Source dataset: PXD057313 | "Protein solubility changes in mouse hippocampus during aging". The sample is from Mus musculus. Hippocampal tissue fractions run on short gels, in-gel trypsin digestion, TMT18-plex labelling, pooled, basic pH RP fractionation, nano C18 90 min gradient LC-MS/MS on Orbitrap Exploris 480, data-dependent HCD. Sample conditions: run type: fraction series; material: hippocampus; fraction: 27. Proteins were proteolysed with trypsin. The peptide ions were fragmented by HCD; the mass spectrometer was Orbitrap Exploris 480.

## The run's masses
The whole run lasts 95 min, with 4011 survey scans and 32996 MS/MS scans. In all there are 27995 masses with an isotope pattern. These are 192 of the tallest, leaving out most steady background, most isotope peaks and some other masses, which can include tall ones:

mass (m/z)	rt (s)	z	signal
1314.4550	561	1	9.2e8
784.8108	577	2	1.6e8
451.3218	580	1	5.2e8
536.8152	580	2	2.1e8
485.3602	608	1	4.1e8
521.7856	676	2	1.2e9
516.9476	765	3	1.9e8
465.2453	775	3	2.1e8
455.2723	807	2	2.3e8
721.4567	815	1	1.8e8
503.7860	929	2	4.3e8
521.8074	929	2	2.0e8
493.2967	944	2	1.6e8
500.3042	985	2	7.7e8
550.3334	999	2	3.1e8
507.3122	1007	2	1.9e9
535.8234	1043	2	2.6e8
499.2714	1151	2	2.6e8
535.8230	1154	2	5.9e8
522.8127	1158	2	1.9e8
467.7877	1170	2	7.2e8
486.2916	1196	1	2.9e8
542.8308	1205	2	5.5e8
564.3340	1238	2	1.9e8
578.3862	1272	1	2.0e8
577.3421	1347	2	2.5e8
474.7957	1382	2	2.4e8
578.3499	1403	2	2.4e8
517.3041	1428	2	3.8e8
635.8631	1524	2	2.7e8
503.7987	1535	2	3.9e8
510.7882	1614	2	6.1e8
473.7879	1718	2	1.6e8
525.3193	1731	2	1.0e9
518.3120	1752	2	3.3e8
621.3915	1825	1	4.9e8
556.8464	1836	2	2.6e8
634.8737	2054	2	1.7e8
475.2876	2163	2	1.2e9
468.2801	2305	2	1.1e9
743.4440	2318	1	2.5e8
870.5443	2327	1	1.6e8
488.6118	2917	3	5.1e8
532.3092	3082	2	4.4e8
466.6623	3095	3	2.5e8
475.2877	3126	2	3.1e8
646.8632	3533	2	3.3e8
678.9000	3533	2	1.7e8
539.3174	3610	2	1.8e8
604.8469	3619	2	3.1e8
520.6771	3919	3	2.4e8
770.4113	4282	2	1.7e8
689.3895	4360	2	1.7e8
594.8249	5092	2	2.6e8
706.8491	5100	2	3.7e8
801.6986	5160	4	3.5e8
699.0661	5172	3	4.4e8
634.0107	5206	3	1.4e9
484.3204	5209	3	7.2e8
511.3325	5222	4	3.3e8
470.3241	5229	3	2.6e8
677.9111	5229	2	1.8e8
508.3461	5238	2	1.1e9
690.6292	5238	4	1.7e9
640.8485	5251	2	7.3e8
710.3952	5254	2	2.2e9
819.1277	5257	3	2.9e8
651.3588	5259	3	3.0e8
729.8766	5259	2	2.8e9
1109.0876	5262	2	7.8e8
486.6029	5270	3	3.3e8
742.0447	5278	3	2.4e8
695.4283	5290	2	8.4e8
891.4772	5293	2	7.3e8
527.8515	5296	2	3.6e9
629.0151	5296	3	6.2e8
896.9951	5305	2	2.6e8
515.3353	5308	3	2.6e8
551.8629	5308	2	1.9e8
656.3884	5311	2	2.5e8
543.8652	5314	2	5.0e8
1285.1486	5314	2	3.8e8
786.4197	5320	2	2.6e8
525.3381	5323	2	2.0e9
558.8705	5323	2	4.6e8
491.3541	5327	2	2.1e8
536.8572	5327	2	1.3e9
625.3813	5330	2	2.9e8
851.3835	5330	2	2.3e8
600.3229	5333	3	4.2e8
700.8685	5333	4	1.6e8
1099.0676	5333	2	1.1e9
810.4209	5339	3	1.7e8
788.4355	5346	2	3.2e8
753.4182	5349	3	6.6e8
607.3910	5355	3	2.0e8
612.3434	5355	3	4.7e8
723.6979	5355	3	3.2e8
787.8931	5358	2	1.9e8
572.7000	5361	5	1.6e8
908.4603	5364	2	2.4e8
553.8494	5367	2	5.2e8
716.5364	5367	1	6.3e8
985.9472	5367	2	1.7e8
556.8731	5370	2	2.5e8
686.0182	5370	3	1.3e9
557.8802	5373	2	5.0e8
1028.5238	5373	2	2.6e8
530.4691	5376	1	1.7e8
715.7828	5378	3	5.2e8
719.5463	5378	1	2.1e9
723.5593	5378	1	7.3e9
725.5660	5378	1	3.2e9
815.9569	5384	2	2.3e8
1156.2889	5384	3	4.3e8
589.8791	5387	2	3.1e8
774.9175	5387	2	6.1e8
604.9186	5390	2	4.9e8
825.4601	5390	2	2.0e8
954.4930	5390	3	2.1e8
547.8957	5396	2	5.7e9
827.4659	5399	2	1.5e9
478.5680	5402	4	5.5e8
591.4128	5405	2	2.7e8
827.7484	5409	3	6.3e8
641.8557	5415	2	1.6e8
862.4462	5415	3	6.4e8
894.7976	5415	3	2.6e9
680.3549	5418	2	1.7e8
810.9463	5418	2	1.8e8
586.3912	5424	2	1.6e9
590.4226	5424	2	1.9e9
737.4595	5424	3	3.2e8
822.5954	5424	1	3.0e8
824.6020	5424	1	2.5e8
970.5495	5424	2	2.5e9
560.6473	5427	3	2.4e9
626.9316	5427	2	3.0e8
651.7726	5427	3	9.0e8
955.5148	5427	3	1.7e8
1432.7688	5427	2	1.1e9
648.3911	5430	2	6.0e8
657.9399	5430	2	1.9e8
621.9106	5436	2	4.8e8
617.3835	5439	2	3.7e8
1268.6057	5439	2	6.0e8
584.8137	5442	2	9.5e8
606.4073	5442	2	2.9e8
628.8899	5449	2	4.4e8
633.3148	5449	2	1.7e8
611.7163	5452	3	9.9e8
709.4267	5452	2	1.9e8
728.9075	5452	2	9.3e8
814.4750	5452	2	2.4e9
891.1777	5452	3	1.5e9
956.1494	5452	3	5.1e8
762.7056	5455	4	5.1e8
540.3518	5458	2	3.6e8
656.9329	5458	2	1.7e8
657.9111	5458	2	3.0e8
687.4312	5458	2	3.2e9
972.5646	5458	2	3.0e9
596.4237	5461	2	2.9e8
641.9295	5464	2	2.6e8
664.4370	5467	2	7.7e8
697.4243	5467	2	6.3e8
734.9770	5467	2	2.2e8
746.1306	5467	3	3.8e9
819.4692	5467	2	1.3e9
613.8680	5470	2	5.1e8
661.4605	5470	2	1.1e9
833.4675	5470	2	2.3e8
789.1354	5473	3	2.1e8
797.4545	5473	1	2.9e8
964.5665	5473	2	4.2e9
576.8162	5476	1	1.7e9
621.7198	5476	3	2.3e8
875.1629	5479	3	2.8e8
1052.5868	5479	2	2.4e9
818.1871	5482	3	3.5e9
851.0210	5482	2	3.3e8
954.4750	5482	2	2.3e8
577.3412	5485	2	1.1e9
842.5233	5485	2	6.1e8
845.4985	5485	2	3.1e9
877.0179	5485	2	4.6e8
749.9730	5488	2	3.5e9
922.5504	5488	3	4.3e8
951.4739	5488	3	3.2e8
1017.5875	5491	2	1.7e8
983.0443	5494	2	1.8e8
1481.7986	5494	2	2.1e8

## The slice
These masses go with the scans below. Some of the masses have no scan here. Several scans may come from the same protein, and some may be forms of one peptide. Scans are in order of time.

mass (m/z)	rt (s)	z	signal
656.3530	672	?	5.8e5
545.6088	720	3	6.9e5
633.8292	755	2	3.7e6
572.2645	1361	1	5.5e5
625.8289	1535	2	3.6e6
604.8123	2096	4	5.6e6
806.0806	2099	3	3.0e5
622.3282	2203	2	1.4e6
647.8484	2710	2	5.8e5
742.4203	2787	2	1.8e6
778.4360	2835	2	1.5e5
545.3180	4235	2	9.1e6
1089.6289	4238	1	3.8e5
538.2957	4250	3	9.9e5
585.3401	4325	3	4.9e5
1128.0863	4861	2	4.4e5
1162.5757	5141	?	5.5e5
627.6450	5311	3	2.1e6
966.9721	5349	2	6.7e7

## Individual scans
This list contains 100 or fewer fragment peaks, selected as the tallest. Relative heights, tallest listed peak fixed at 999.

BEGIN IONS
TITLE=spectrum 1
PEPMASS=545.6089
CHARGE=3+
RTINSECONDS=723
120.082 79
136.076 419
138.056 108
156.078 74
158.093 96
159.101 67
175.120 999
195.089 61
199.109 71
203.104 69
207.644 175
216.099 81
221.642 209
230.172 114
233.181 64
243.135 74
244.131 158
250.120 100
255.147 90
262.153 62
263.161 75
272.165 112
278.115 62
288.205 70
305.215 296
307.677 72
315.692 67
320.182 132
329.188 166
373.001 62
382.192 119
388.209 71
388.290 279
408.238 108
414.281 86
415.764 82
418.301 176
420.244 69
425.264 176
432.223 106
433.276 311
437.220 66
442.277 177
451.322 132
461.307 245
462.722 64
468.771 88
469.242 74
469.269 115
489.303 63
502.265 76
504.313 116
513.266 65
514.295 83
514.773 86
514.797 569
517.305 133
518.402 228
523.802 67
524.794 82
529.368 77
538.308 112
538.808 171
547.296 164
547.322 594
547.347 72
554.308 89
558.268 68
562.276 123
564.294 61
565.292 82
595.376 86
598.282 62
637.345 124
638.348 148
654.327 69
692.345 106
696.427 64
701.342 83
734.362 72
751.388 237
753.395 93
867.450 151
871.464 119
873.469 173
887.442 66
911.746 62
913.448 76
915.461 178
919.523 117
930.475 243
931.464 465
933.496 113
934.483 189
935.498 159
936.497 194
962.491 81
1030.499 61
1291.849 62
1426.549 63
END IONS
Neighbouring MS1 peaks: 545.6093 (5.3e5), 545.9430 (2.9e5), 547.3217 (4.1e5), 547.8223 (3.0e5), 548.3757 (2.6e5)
Proposed sequence: [+304.2071]-HTNYNM[+15.9949]EHIR
Posterior probability: 99%
Other candidates: -
Annotated peaks:
- 175.12: y1
- 136.08: imm Y
- 305.22: tag ion
- 751.39: y6-CH4SO
- 221.64: b1 2+
- 934.48: b5
- 442.28: b1
- 425.26: y3
- 329.19: b3 2+
- 320.18: b3-H2O 2+
- 637.35: y5-CH4SO
- 272.17: b2 2+
- 408.24: y3-NH3
- 158.09: y1-NH3
- 554.31: y4
- 414.28: a1
- 701.34: y5
- 263.16: b2-H2O 2+
- 288.21: y2

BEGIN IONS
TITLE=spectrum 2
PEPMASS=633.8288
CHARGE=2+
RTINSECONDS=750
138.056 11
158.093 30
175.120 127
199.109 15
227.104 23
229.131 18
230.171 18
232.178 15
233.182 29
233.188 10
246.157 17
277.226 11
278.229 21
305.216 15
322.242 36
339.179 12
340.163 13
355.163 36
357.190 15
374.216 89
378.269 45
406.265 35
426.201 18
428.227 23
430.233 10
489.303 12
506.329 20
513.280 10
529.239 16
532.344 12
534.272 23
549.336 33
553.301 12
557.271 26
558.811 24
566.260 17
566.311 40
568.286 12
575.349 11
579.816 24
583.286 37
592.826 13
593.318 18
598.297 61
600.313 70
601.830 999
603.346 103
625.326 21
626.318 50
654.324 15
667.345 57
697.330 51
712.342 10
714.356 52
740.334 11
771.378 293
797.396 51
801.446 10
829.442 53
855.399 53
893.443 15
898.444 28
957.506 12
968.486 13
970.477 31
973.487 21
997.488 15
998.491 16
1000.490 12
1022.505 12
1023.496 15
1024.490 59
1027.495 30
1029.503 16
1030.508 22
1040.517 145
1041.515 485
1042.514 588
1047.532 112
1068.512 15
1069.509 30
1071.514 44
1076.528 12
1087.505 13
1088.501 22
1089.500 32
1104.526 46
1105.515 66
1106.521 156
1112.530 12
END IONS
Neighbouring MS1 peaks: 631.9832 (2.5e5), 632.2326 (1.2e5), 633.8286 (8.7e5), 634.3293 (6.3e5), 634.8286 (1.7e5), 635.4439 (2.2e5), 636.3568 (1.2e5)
Proposed sequence: [+304.2071]-TM[+15.9949]NPEQAR
Posterior probability: 90%
Other candidates: -
Annotated peaks:
- 601.83: precursor-CH4SO 2+
- 175.12: y1
- 603.35: b3-CH4SO
- 374.22: y3
- 600.31: y5
- 667.35: b3
- 829.44: b5-CH4SO
- 714.36: y6
- 797.40: y7-CH4SO
- 697.33: y6-NH3
- 378.27: a1
- 583.29: y5-NH3
- 406.27: b1
- 158.09: y1-NH3
- 229.13: y2-NH3
- 246.16: y2
- 305.22: tag ion
- 893.44: b5
- 357.19: y3-NH3
- 957.51: b6-CH4SO
- 553.30: b2
- 489.30: b2-CH4SO

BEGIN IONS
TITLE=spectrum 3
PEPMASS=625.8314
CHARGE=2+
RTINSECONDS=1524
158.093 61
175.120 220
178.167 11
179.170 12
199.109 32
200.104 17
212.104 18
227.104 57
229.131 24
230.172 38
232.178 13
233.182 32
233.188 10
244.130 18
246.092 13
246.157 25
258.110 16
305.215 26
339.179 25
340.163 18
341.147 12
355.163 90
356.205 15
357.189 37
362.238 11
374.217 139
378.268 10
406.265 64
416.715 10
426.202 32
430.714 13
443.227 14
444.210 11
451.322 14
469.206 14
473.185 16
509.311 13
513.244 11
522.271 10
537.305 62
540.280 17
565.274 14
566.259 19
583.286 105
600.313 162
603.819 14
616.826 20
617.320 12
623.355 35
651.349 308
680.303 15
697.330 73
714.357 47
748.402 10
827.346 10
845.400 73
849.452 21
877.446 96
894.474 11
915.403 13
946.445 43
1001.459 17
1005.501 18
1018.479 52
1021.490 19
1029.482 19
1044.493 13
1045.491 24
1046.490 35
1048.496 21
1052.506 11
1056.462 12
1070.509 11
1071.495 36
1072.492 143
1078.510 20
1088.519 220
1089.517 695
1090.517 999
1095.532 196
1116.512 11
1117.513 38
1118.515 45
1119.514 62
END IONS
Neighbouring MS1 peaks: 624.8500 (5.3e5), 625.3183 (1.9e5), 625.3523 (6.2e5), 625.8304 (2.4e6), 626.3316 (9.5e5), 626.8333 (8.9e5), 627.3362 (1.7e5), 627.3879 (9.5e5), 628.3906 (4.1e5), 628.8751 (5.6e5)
Against scan 2, this peptide measures about 15.99 Da lighter. Shared peaks include scan 2's b1, y1, y2, y3, y5 and y6. Moved by the same mass: scan 2's b2 to 537.31, b3 to 651.35, b5 to 877.45.
Proposed sequence: [+304.2071]-TMNPEQAR
Posterior probability: 99%
Other candidates: -
Annotated peaks:
- 651.35: b3
- 175.12: y1
- 600.31: y5
- 374.22: y3
- 583.29: y5-NH3
- 877.45: b5
- 355.16: int(PEQ)
- 697.33: y6-NH3
- 845.40: y7
- 406.27: b1
- 537.31: b2
- 158.09: y1-NH3
- 714.36: y6
- 357.19: y3-NH3
- 623.36: a3
- 426.20: int(PEQA)
- 305.22: tag ion
- 246.16: y2
- 229.13: y2-NH3
- 849.45: a5
- 616.83: precursor-H2O 2+
- 1005.50: b6
- 356.21: y3-H2O
- 469.21: int(NPEQ)
- 509.31: a2
- 617.32: precursor-NH3 2+
- 341.15: int(NPE)
- 378.27: a1
- 748.40: b4

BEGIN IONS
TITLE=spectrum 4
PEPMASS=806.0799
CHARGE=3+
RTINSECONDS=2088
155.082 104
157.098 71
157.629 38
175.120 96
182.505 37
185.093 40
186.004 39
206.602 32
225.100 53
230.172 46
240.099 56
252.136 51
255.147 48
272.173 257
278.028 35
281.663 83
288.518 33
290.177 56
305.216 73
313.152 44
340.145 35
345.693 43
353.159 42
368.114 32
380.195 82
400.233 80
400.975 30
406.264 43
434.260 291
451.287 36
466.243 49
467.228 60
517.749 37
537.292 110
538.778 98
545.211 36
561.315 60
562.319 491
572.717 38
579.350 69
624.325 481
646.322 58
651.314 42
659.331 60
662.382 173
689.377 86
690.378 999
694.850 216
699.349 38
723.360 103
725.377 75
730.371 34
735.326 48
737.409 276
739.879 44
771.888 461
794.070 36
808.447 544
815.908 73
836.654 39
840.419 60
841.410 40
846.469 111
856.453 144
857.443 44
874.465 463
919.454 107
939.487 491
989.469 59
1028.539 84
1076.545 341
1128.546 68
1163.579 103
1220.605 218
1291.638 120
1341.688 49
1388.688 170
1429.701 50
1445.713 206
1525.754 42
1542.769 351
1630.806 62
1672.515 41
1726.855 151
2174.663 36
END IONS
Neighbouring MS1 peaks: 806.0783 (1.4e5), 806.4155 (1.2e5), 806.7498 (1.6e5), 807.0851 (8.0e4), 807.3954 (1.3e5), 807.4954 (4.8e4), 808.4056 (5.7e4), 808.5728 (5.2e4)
Proposed sequence: [+304.2071]-EQQPSPGPAGSHMAISHQPR
Posterior probability: 99%
Other candidates: -
Annotated peaks:
- 690.38: b3
- 808.45: y7
- 562.32: b2
- 939.49: y8
- 624.33: y5
- 874.47: b5
- 771.89: y15 2+
- 1542.77: y15
- 1076.55: y9
- 434.26: b1
- 737.41: y6
- 272.17: y2
- 1220.61: y11
- 694.85: y13 2+
- 1445.71: y14
- 662.38: a3
- 1388.69: y13
- 1726.86: y17
- 856.45: b5-H2O
- 1291.64: y12
- 846.47: a5
- 537.29: y4
- 919.45: y18-NH3 2+
- 155.08: int(PG)
- 1163.58: y10
- 723.36: y14 2+
- 538.78: y9 2+
- 175.12: y1
- 1028.54: b7
- 380.20: int(PGPAG)
- 400.23: y3
- 305.22: tag ion
- 157.10: int(PS-CO)
- 840.42: b14 2+
- 467.23: int(PGPAGS)
- 646.32: y12 2+
- 225.10: int(SH)
- 252.14: int(PGP)
- 466.24: int(ISHQ)
- 255.15: y2-NH3
- 313.15: int(QPS)
- 857.44: b5-NH3
- 406.26: a1
- 1525.75: y15-NH3
- 353.16: int(SHQ)
- 185.09: int(PS)
- 340.15: int(HMA)
- 730.37: b12-H2O 2+

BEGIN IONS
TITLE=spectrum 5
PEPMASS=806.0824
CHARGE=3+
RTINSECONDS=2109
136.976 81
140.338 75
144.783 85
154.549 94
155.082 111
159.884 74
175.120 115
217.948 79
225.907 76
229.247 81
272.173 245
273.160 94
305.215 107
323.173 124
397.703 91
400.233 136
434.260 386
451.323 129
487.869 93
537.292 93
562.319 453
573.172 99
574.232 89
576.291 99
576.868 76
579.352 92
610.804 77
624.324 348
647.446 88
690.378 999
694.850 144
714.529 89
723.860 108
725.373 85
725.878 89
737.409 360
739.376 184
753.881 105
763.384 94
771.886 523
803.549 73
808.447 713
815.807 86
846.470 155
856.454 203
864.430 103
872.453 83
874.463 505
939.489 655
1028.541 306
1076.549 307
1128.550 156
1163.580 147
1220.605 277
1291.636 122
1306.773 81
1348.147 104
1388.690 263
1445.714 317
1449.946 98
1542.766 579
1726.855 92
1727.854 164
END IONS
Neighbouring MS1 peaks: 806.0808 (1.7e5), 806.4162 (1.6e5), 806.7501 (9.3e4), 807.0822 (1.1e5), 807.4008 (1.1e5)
Same precursor as scan 4 and at about the same time. The peaks in common include scan 4's y11, y12, y13, y13 2+, y14, y15, y15 2+ and y17.
Proposed sequence: [+304.2071]-EQQPSPGPAGSHMAISHQPR
Posterior probability: 99%
Other candidates: -
Annotated peaks:
- 690.38: b3
- 808.45: y7
- 939.49: y8
- 1542.77: y15
- 771.89: y15 2+
- 874.46: b5
- 562.32: b2
- 434.26: b1
- 737.41: y6
- 624.32: y5
- 1445.71: y14
- 1076.55: y9
- 1028.54: b7
- 1220.61: y11
- 1388.69: y13
- 272.17: y2
- 856.45: b5-H2O
- 739.38: b12 2+
- 1727.85: y17 isotope
- 846.47: a5
- 1163.58: y10
- 694.85: y13 2+
- 400.23: y3
- 323.17: int(PGPA)
- 1291.64: y12
- 175.12: y1
- 155.08: int(PG)
- 305.22: tag ion
- 576.29: y17 3+
- 537.29: y4
- 1726.86: y17
- 610.80: y11 2+

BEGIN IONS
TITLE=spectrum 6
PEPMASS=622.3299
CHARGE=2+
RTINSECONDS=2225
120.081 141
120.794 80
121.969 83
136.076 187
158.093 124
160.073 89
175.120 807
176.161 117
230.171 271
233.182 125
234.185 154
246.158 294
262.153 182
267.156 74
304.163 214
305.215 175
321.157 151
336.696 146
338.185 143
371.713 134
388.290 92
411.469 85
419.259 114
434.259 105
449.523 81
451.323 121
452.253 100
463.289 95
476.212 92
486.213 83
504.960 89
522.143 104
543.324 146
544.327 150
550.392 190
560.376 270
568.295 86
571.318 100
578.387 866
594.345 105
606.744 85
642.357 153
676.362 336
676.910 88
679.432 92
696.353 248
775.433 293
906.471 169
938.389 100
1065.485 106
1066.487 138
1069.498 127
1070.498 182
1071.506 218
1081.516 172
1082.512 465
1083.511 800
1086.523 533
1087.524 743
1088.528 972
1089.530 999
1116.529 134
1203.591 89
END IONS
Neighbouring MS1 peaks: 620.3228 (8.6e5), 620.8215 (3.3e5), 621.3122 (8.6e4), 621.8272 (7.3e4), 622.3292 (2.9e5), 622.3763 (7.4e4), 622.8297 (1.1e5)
Proposed sequence: [+304.2071]-NEQVMYR
Posterior probability: 99%
Other candidates: -
Annotated peaks:
- 175.12: y1
- 676.36: b3
- 775.43: b4
- 696.35: y5
- 136.08: imm Y
- 305.22: tag ion
- 906.47: b5
- 321.16: y2-NH3
- 338.19: y2
- 158.09: y1-NH3
- 419.26: b1
- 568.30: y4

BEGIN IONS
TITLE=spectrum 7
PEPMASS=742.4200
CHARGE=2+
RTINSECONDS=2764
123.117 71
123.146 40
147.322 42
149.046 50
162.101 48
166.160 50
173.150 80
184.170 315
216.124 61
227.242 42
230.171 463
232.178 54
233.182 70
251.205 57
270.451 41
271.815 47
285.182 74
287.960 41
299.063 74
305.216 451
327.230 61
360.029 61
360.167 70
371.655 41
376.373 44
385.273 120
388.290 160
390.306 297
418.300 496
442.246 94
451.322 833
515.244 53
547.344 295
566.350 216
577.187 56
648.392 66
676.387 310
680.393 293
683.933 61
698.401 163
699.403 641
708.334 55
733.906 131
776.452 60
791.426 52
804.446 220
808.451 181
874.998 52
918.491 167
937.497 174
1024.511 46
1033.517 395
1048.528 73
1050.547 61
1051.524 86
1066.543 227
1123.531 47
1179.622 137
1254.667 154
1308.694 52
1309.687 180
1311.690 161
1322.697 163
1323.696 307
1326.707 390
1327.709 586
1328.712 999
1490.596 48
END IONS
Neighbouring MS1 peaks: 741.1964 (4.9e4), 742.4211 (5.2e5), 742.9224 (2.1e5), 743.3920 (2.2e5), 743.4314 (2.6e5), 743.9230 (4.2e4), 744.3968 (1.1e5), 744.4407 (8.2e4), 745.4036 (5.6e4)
Proposed sequence: [+304.2071]-IEEQNDK[+304.2071]
Posterior probability: 99%
Other candidates: -
Annotated peaks:
- 451.32: y1
- 418.30: b1
- 305.22: tag ion
- 1033.52: b6
- 676.39: b3
- 390.31: a1
- 547.34: b2
- 680.39: y3
- 1066.54: y6
- 804.45: b4
- 566.35: y2
- 808.45: y4
- 937.50: y5
- 918.49: b5
- 733.91: precursor-NH3 2+
- 1048.53: y6-H2O
- 648.39: a3
- 776.45: a4
- 791.43: y4-NH3

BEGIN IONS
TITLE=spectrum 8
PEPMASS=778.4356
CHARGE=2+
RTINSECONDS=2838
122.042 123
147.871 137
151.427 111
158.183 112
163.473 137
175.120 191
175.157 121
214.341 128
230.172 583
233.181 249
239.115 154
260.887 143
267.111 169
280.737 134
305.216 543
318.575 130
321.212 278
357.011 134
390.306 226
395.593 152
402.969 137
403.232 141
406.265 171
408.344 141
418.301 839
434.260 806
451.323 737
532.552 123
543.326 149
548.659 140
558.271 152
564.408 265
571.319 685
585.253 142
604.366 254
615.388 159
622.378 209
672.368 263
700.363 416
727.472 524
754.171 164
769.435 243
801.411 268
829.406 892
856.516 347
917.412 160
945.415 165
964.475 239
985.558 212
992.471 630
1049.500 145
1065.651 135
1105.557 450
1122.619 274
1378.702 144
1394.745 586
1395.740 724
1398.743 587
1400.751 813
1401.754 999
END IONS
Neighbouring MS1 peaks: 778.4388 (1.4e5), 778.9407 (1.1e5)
Proposed sequence: [+304.2071]-EHEEYLK[+304.2071]
Posterior probability: 99%
Other candidates: -
Annotated peaks:
- 829.41: b4
- 434.26: b1
- 451.32: y1
- 571.32: b2
- 992.47: b5
- 305.22: tag ion
- 727.47: y3
- 1105.56: b6
- 700.36: b3
- 856.52: y4
- 1122.62: y6
- 801.41: a4
- 564.41: y2
- 672.37: a3
- 769.44: precursor-H2O 2+
- 964.48: a5
- 985.56: y5
- 406.27: a1
- 543.33: a2

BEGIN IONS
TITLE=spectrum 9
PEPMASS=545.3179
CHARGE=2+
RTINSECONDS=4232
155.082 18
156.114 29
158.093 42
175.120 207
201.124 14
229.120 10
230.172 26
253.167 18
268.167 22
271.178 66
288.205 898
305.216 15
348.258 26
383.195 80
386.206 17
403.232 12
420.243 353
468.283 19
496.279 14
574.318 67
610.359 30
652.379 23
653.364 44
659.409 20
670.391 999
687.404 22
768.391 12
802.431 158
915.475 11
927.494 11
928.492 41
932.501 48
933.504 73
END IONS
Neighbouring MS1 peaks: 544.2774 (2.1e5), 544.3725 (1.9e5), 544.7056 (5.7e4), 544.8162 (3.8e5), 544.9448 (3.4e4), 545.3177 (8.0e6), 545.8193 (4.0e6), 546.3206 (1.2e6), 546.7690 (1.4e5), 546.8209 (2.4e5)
Proposed sequence: [+304.2071]-DPGLDLR
Posterior probability: 99%
Other candidates: -
Annotated peaks:
- 670.39: y6
- 288.21: y2
- 420.24: b1
- 175.12: y1
- 802.43: b5
- 383.20: int(PGLD)
- 574.32: b3
- 271.18: y2-NH3
- 653.36: y6-NH3
- 158.09: y1-NH3
- 652.38: y6-H2O
- 268.17: int(PGL)
- 687.40: b4
- 659.41: a4
- 155.08: int(PG)
- 386.21: y3-NH3
- 305.22: tag ion
- 201.12: int(LD-CO)
- 496.28: int(PGLDL)
- 403.23: y3
- 229.12: int(LD)

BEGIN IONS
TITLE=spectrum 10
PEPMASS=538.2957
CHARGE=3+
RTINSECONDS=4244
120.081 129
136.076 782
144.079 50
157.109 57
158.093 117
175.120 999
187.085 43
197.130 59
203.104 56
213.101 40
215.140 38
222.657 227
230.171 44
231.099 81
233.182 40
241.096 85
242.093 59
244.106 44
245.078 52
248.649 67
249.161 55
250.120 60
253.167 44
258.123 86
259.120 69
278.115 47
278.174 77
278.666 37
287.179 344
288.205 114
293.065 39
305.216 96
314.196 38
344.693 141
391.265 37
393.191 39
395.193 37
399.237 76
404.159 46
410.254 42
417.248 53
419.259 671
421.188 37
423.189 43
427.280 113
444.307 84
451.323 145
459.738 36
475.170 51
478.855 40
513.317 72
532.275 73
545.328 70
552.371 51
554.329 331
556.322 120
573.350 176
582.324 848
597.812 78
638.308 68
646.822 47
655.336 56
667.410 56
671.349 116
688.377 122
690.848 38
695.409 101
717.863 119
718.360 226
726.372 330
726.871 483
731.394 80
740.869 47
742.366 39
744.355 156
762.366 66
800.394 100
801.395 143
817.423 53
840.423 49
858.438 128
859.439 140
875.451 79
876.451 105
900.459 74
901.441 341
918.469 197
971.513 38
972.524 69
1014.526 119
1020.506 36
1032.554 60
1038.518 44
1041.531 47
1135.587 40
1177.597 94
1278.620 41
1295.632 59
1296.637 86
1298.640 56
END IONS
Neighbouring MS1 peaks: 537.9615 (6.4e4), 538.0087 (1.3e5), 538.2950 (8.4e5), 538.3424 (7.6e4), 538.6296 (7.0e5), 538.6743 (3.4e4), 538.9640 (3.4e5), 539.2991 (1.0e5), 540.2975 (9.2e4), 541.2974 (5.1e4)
Proposed sequence: [+304.2071]-NYITEDELRR
Posterior probability: 99%
Other candidates: -
Annotated peaks:
- 175.12: y1
- 582.32: b2
- 136.08: imm Y
- 419.26: b1
- 287.18: y4 2+
- 901.44: y7-NH3
- 554.33: a2
- 222.66: y3 2+
- 918.47: y7
- 573.35: y4
- 344.69: y5 2+
- 688.38: y5
- 556.32: y4-NH3
- 1014.53: y8-NH3
- 158.09: y1-NH3
- 671.35: y5-NH3
- 427.28: y3-NH3
- 695.41: b3
- 800.39: y6-NH3
- 305.22: tag ion
- 1177.60: y9-NH3
- 444.31: y3
- 231.10: int(TE)
- 597.81: y9 2+
- 278.17: y4-H2O 2+
- 399.24: int(ELR)
- 900.46: y7-H2O
- 197.13: int(IT-H2O)
- 157.11: y1-H2O
- 667.41: a3
- 203.10: int(TE-CO)
- 817.42: y6
- 245.08: int(ED)
- 475.17: int(TEDE)
- 215.14: int(IT)
- 314.20: y2-NH3
- 278.67: y4-NH3 2+
- 391.27: a1
- 459.74: y7 2+

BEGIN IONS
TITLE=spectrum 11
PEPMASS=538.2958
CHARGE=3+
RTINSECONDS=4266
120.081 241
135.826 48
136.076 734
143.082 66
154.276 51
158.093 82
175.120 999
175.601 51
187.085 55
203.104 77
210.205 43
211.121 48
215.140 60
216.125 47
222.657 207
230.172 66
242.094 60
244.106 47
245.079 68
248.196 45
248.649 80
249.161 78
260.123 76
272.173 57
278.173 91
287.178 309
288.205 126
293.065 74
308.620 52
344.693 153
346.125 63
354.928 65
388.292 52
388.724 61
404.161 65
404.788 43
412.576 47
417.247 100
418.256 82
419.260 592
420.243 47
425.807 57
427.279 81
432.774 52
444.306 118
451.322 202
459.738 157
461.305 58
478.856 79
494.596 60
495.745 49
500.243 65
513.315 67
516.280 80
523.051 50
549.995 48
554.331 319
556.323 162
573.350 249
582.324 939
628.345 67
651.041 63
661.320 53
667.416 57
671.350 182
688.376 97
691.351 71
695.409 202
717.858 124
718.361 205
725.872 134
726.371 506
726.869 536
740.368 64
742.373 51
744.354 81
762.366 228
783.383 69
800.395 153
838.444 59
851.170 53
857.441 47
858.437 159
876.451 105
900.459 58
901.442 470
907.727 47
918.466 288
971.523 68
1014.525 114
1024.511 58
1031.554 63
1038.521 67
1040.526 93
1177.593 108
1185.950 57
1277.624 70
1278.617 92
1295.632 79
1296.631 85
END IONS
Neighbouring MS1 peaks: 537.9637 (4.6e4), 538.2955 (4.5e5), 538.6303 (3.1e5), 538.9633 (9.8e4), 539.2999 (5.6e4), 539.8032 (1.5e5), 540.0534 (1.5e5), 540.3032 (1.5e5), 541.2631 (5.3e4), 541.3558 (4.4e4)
Same precursor as scan 10 and at about the same time. Recurring here: scan 10's y3, y3 2+, y4, y4 2+, y5, y5 2+, y7 and y7 2+.
Proposed sequence: [+304.2071]-NYITEDELRR
Posterior probability: 99%
Other candidates: -
Annotated peaks:
- 175.12: y1
- 582.32: b2
- 136.08: imm Y
- 419.26: b1
- 901.44: y7-NH3
- 554.33: a2
- 287.18: y4 2+
- 918.47: y7
- 573.35: y4
- 222.66: y3 2+
- 695.41: b3
- 671.35: y5-NH3
- 556.32: y4-NH3
- 459.74: y7 2+
- 344.69: y5 2+
- 800.40: y6-NH3
- 444.31: y3
- 1014.53: y8-NH3
- 1177.59: y9-NH3
- 688.38: y5
- 1040.53: b6
- 278.17: y4-H2O 2+
- 158.09: y1-NH3
- 427.28: y3-NH3
- 516.28: y8 2+
- 245.08: int(ED)
- 1031.55: y8
- 346.13: int(TED)
- 215.14: int(IT)
- 900.46: y7-H2O
- 667.42: a3

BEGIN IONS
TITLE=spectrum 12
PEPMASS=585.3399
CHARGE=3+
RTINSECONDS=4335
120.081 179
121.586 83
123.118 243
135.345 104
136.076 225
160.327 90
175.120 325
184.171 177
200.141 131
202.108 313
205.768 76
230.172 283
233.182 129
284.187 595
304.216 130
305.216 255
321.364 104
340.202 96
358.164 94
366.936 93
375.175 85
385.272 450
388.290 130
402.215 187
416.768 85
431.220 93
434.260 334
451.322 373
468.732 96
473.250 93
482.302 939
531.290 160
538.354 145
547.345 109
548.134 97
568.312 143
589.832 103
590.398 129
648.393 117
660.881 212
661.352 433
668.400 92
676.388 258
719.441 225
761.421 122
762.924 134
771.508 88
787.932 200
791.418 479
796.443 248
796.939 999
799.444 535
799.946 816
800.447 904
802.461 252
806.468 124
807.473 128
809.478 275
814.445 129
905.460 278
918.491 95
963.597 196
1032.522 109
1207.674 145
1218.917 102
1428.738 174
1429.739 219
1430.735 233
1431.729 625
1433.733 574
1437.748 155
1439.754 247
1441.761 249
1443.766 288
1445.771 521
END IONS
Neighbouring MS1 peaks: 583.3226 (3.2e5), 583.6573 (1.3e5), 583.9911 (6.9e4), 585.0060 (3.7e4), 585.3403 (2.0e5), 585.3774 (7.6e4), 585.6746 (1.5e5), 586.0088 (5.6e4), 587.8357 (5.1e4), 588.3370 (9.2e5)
Proposed sequence: [+304.2071]-ELEDGGLERK[+304.2071]
Posterior probability: 99%
Other candidates: -
Annotated peaks:
- 482.30: y6 2+
- 791.42: b4
- 451.32: y1
- 434.26: b1
- 905.46: b6
- 676.39: b3
- 305.22: tag ion
- 719.44: y3-NH3
- 660.88: y9 2+
- 963.60: y6
- 1207.67: y8
- 304.22: y2 2+
- 590.40: y2-NH3
- 648.39: a3
- 547.35: b2
- 358.16: int(LED)
- 416.77: y4-NH3 2+

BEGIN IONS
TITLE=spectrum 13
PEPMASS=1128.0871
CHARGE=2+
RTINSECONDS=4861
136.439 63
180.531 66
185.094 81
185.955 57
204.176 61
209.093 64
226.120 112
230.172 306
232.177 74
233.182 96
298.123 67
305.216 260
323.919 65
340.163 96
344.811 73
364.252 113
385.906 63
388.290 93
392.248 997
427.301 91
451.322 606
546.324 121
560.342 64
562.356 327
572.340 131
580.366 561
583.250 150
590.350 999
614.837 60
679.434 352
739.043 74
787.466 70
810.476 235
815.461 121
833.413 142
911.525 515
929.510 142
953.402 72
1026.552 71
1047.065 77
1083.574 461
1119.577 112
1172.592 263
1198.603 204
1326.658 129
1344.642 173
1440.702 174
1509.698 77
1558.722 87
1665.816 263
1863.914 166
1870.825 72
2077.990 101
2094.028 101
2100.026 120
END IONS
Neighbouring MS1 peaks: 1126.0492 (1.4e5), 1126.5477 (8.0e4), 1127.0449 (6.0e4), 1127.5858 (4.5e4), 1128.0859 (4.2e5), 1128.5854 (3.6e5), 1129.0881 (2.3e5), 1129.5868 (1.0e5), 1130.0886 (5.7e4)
Proposed sequence: [+304.2071]-SPTPQNQDGDTMVEK[+304.2071]
Posterior probability: 99%
Other candidates: -
Annotated peaks:
- 590.35: b3
- 392.25: b1
- 451.32: y1
- 580.37: y2
- 911.53: y5
- 1083.57: y7
- 679.43: y3
- 562.36: a3
- 1172.59: b8
- 1665.82: y12
- 305.22: tag ion
- 810.48: y4
- 1198.60: y8
- 1440.70: y10
- 1344.64: b10
- 1863.91: y14
- 583.25: int(PQNQD)
- 833.41: y12 2+
- 929.51: b6
- 572.34: b3-H2O
- 1326.66: y9
- 815.46: b5
- 364.25: a1
- 226.12: int(PQ)
- 1119.58: precursor-NH3 2+
- 340.16: int(PQN)
- 1558.72: b12-H2O
- 1026.55: y6
- 787.47: a5

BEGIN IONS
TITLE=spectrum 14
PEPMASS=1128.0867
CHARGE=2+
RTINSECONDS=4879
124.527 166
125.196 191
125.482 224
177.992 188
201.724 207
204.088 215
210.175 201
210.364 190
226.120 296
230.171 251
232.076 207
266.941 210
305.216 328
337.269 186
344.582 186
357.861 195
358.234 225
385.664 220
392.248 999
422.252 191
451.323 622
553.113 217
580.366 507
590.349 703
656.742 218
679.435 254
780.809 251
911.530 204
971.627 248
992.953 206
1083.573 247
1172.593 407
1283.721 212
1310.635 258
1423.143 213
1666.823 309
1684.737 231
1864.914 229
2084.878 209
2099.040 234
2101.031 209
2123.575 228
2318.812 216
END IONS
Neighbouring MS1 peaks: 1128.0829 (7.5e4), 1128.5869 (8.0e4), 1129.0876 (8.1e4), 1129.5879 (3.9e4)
Same precursor as scan 13 and at about the same time. Shared peaks include that scan's b1, b3, b8, y1, y2, y3, y5 and y7.
Proposed sequence: [+304.2071]-SPTPQNQDGDTMVEK[+304.2071]
Posterior probability: 99%
Other candidates: -
Annotated peaks:
- 392.25: b1
- 590.35: b3
- 451.32: y1
- 580.37: y2
- 1172.59: b8
- 305.22: tag ion
- 679.44: y3
- 1083.57: y7
- 911.53: y5

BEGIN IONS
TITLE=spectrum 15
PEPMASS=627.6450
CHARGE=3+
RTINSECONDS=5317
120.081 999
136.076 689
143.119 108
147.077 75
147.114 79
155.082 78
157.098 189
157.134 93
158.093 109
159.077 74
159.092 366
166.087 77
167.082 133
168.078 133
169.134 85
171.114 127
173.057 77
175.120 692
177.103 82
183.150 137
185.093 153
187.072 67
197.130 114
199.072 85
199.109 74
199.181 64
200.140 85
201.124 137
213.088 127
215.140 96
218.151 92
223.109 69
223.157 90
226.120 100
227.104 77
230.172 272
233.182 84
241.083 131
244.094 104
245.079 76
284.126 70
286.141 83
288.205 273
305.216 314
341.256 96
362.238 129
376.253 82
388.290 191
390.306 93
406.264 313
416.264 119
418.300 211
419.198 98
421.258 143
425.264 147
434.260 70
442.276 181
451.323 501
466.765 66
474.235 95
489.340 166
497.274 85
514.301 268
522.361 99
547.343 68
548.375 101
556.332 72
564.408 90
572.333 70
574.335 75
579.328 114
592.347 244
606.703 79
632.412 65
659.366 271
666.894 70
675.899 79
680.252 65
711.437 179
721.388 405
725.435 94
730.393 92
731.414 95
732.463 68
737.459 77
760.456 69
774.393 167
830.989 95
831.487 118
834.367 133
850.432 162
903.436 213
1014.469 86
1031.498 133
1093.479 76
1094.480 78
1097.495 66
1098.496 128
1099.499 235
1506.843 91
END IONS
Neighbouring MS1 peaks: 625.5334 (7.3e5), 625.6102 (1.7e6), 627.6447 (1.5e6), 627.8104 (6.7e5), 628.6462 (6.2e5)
Proposed sequence: [+304.2071]-TWEEQEDSFHLR
Posterior probability: 99%
Other candidates: -
Annotated peaks:
- 120.08: imm F
- 175.12: y1
- 721.39: b3
- 159.09: imm W
- 305.22: tag ion
- 406.26: b1
- 288.21: y2
- 659.37: y5
- 592.35: b2
- 903.44: y7
- 774.39: y6
- 850.43: b4
- 425.26: y3
- 1031.50: y8
- 158.09: y1-NH3
- 1014.47: y8-NH3
- 574.34: b2-H2O
- 572.33: y4

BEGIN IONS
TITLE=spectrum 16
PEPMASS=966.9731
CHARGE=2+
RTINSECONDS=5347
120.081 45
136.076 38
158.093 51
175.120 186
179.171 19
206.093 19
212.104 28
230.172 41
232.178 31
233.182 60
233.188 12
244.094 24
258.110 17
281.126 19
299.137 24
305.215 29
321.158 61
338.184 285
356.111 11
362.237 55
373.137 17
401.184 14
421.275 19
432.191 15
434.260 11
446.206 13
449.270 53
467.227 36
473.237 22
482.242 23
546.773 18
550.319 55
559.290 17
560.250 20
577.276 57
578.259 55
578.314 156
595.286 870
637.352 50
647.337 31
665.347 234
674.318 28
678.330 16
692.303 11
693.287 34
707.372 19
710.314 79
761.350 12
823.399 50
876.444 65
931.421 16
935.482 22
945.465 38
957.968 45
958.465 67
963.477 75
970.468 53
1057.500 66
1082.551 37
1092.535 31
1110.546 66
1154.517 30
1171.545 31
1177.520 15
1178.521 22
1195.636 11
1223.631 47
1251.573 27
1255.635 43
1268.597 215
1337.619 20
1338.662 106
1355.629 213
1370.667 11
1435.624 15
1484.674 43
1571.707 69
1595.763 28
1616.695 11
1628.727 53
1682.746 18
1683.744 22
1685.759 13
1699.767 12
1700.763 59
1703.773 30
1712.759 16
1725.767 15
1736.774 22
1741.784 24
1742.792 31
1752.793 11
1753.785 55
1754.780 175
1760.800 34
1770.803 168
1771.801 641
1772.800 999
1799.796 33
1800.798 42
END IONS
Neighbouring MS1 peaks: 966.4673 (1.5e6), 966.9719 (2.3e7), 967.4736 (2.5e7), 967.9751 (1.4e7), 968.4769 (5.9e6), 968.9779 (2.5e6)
Proposed sequence: [+304.2071]-GSESPNSFLDQEYR
Posterior probability: 99%
Other candidates: -
Annotated peaks:
- 595.29: y4
- 338.18: y2
- 665.35: b4
- 1268.60: y10
- 1355.63: y11
- 175.12: y1
- 578.31: b3
- 1338.66: b10
- 710.31: y5
- 963.48: b7
- 1571.71: y13
- 958.47: precursor-NH3 2+
- 1110.55: b8
- 1057.50: y8
- 876.44: b6
- 321.16: y2-NH3
- 577.28: y4-H2O
- 550.32: a3
- 362.24: b1
- 578.26: y4-NH3
- 449.27: b2
- 970.47: y7
- 158.09: y1-NH3
- 823.40: y6
- 637.35: a4
- 1223.63: b9
- 120.08: imm F
- 957.97: precursor-H2O 2+
- 1484.67: y12
- 136.08: imm Y
- 945.47: b7-H2O
- 1082.55: a8
- 467.23: y3
- 693.29: y5-NH3
- 647.34: b4-H2O
- 1092.54: b8-H2O
- 1171.55: y9
- 1742.79: b13-NH3 isotope
- 1154.52: y9-NH3
- 305.22: tag ion
- 212.10: int(PN)
- 674.32: int(PNSFLD)
- 1595.76: b12
- 1251.57: y10-NH3
- 299.14: int(SPN)
- 1741.78: b13-NH3
- 244.09: int(DQ)
- 935.48: a7
- 1337.62: y11-H2O
- 421.28: a2
- 281.13: int(SPN-H2O)
- 373.14: int(DQE)
- 258.11: int(QE)
- 559.29: int(PNSFL)
- 446.21: int(PNSF)
- 1195.64: a9
- 692.30: y5-H2O

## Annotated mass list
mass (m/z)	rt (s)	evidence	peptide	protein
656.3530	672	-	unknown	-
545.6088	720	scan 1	[+304.2071]-HTNYNM[+15.9949]EHIR	Actn1
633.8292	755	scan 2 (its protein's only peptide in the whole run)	[+304.2071]-TM[+15.9949]NPEQAR	Grm7 (rests on one peptide)
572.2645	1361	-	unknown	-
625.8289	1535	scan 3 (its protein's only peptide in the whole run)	[+304.2071]-TMNPEQAR	Grm7 (rests on one peptide)
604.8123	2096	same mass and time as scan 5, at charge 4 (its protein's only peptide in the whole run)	[+304.2071]-EQQPSPGPAGSHMAISHQPR	Plch2 (or a close relative) (rests on one peptide)
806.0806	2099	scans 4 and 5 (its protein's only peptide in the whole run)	[+304.2071]-EQQPSPGPAGSHMAISHQPR	Plch2 (or a close relative) (rests on one peptide)
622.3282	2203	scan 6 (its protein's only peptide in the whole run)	[+304.2071]-NEQVMYR	Prex1 (rests on one peptide)
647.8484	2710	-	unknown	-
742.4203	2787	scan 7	[+304.2071]-IEEQNDK[+304.2071]	Fkbp15
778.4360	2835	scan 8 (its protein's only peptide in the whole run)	[+304.2071]-EHEEYLK[+304.2071]	Ddrgk1 (rests on one peptide)
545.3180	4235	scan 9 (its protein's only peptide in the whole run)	[+304.2071]-DPGLDLR	Ester hydrolase C11orf54 homolog (Q91V76) (rests on one peptide)
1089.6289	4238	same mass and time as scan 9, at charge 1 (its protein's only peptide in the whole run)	[+304.2071]-DPGLDLR	Ester hydrolase C11orf54 homolog (Q91V76) (rests on one peptide)
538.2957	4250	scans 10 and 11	[+304.2071]-NYITEDELRR	Actn1
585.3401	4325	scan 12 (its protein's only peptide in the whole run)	[+304.2071]-ELEDGGLERK[+304.2071]	Ephx1 (rests on one peptide)
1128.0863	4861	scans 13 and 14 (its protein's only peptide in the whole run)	[+304.2071]-SPTPQNQDGDTMVEK[+304.2071]	Gramd1b (rests on one peptide)
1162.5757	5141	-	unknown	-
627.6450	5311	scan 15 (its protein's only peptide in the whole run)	[+304.2071]-TWEEQEDSFHLR	Cactin (rests on one peptide)
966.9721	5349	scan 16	[+304.2071]-GSESPNSFLDQEYR	Cnksr2

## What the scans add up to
- Scans 1, 10 and 11: 2 peptides of Alpha-actinin-1 (Actn1, Q7TPR4). These scans cover residues 705-714 and 841-850 of its 892 residues.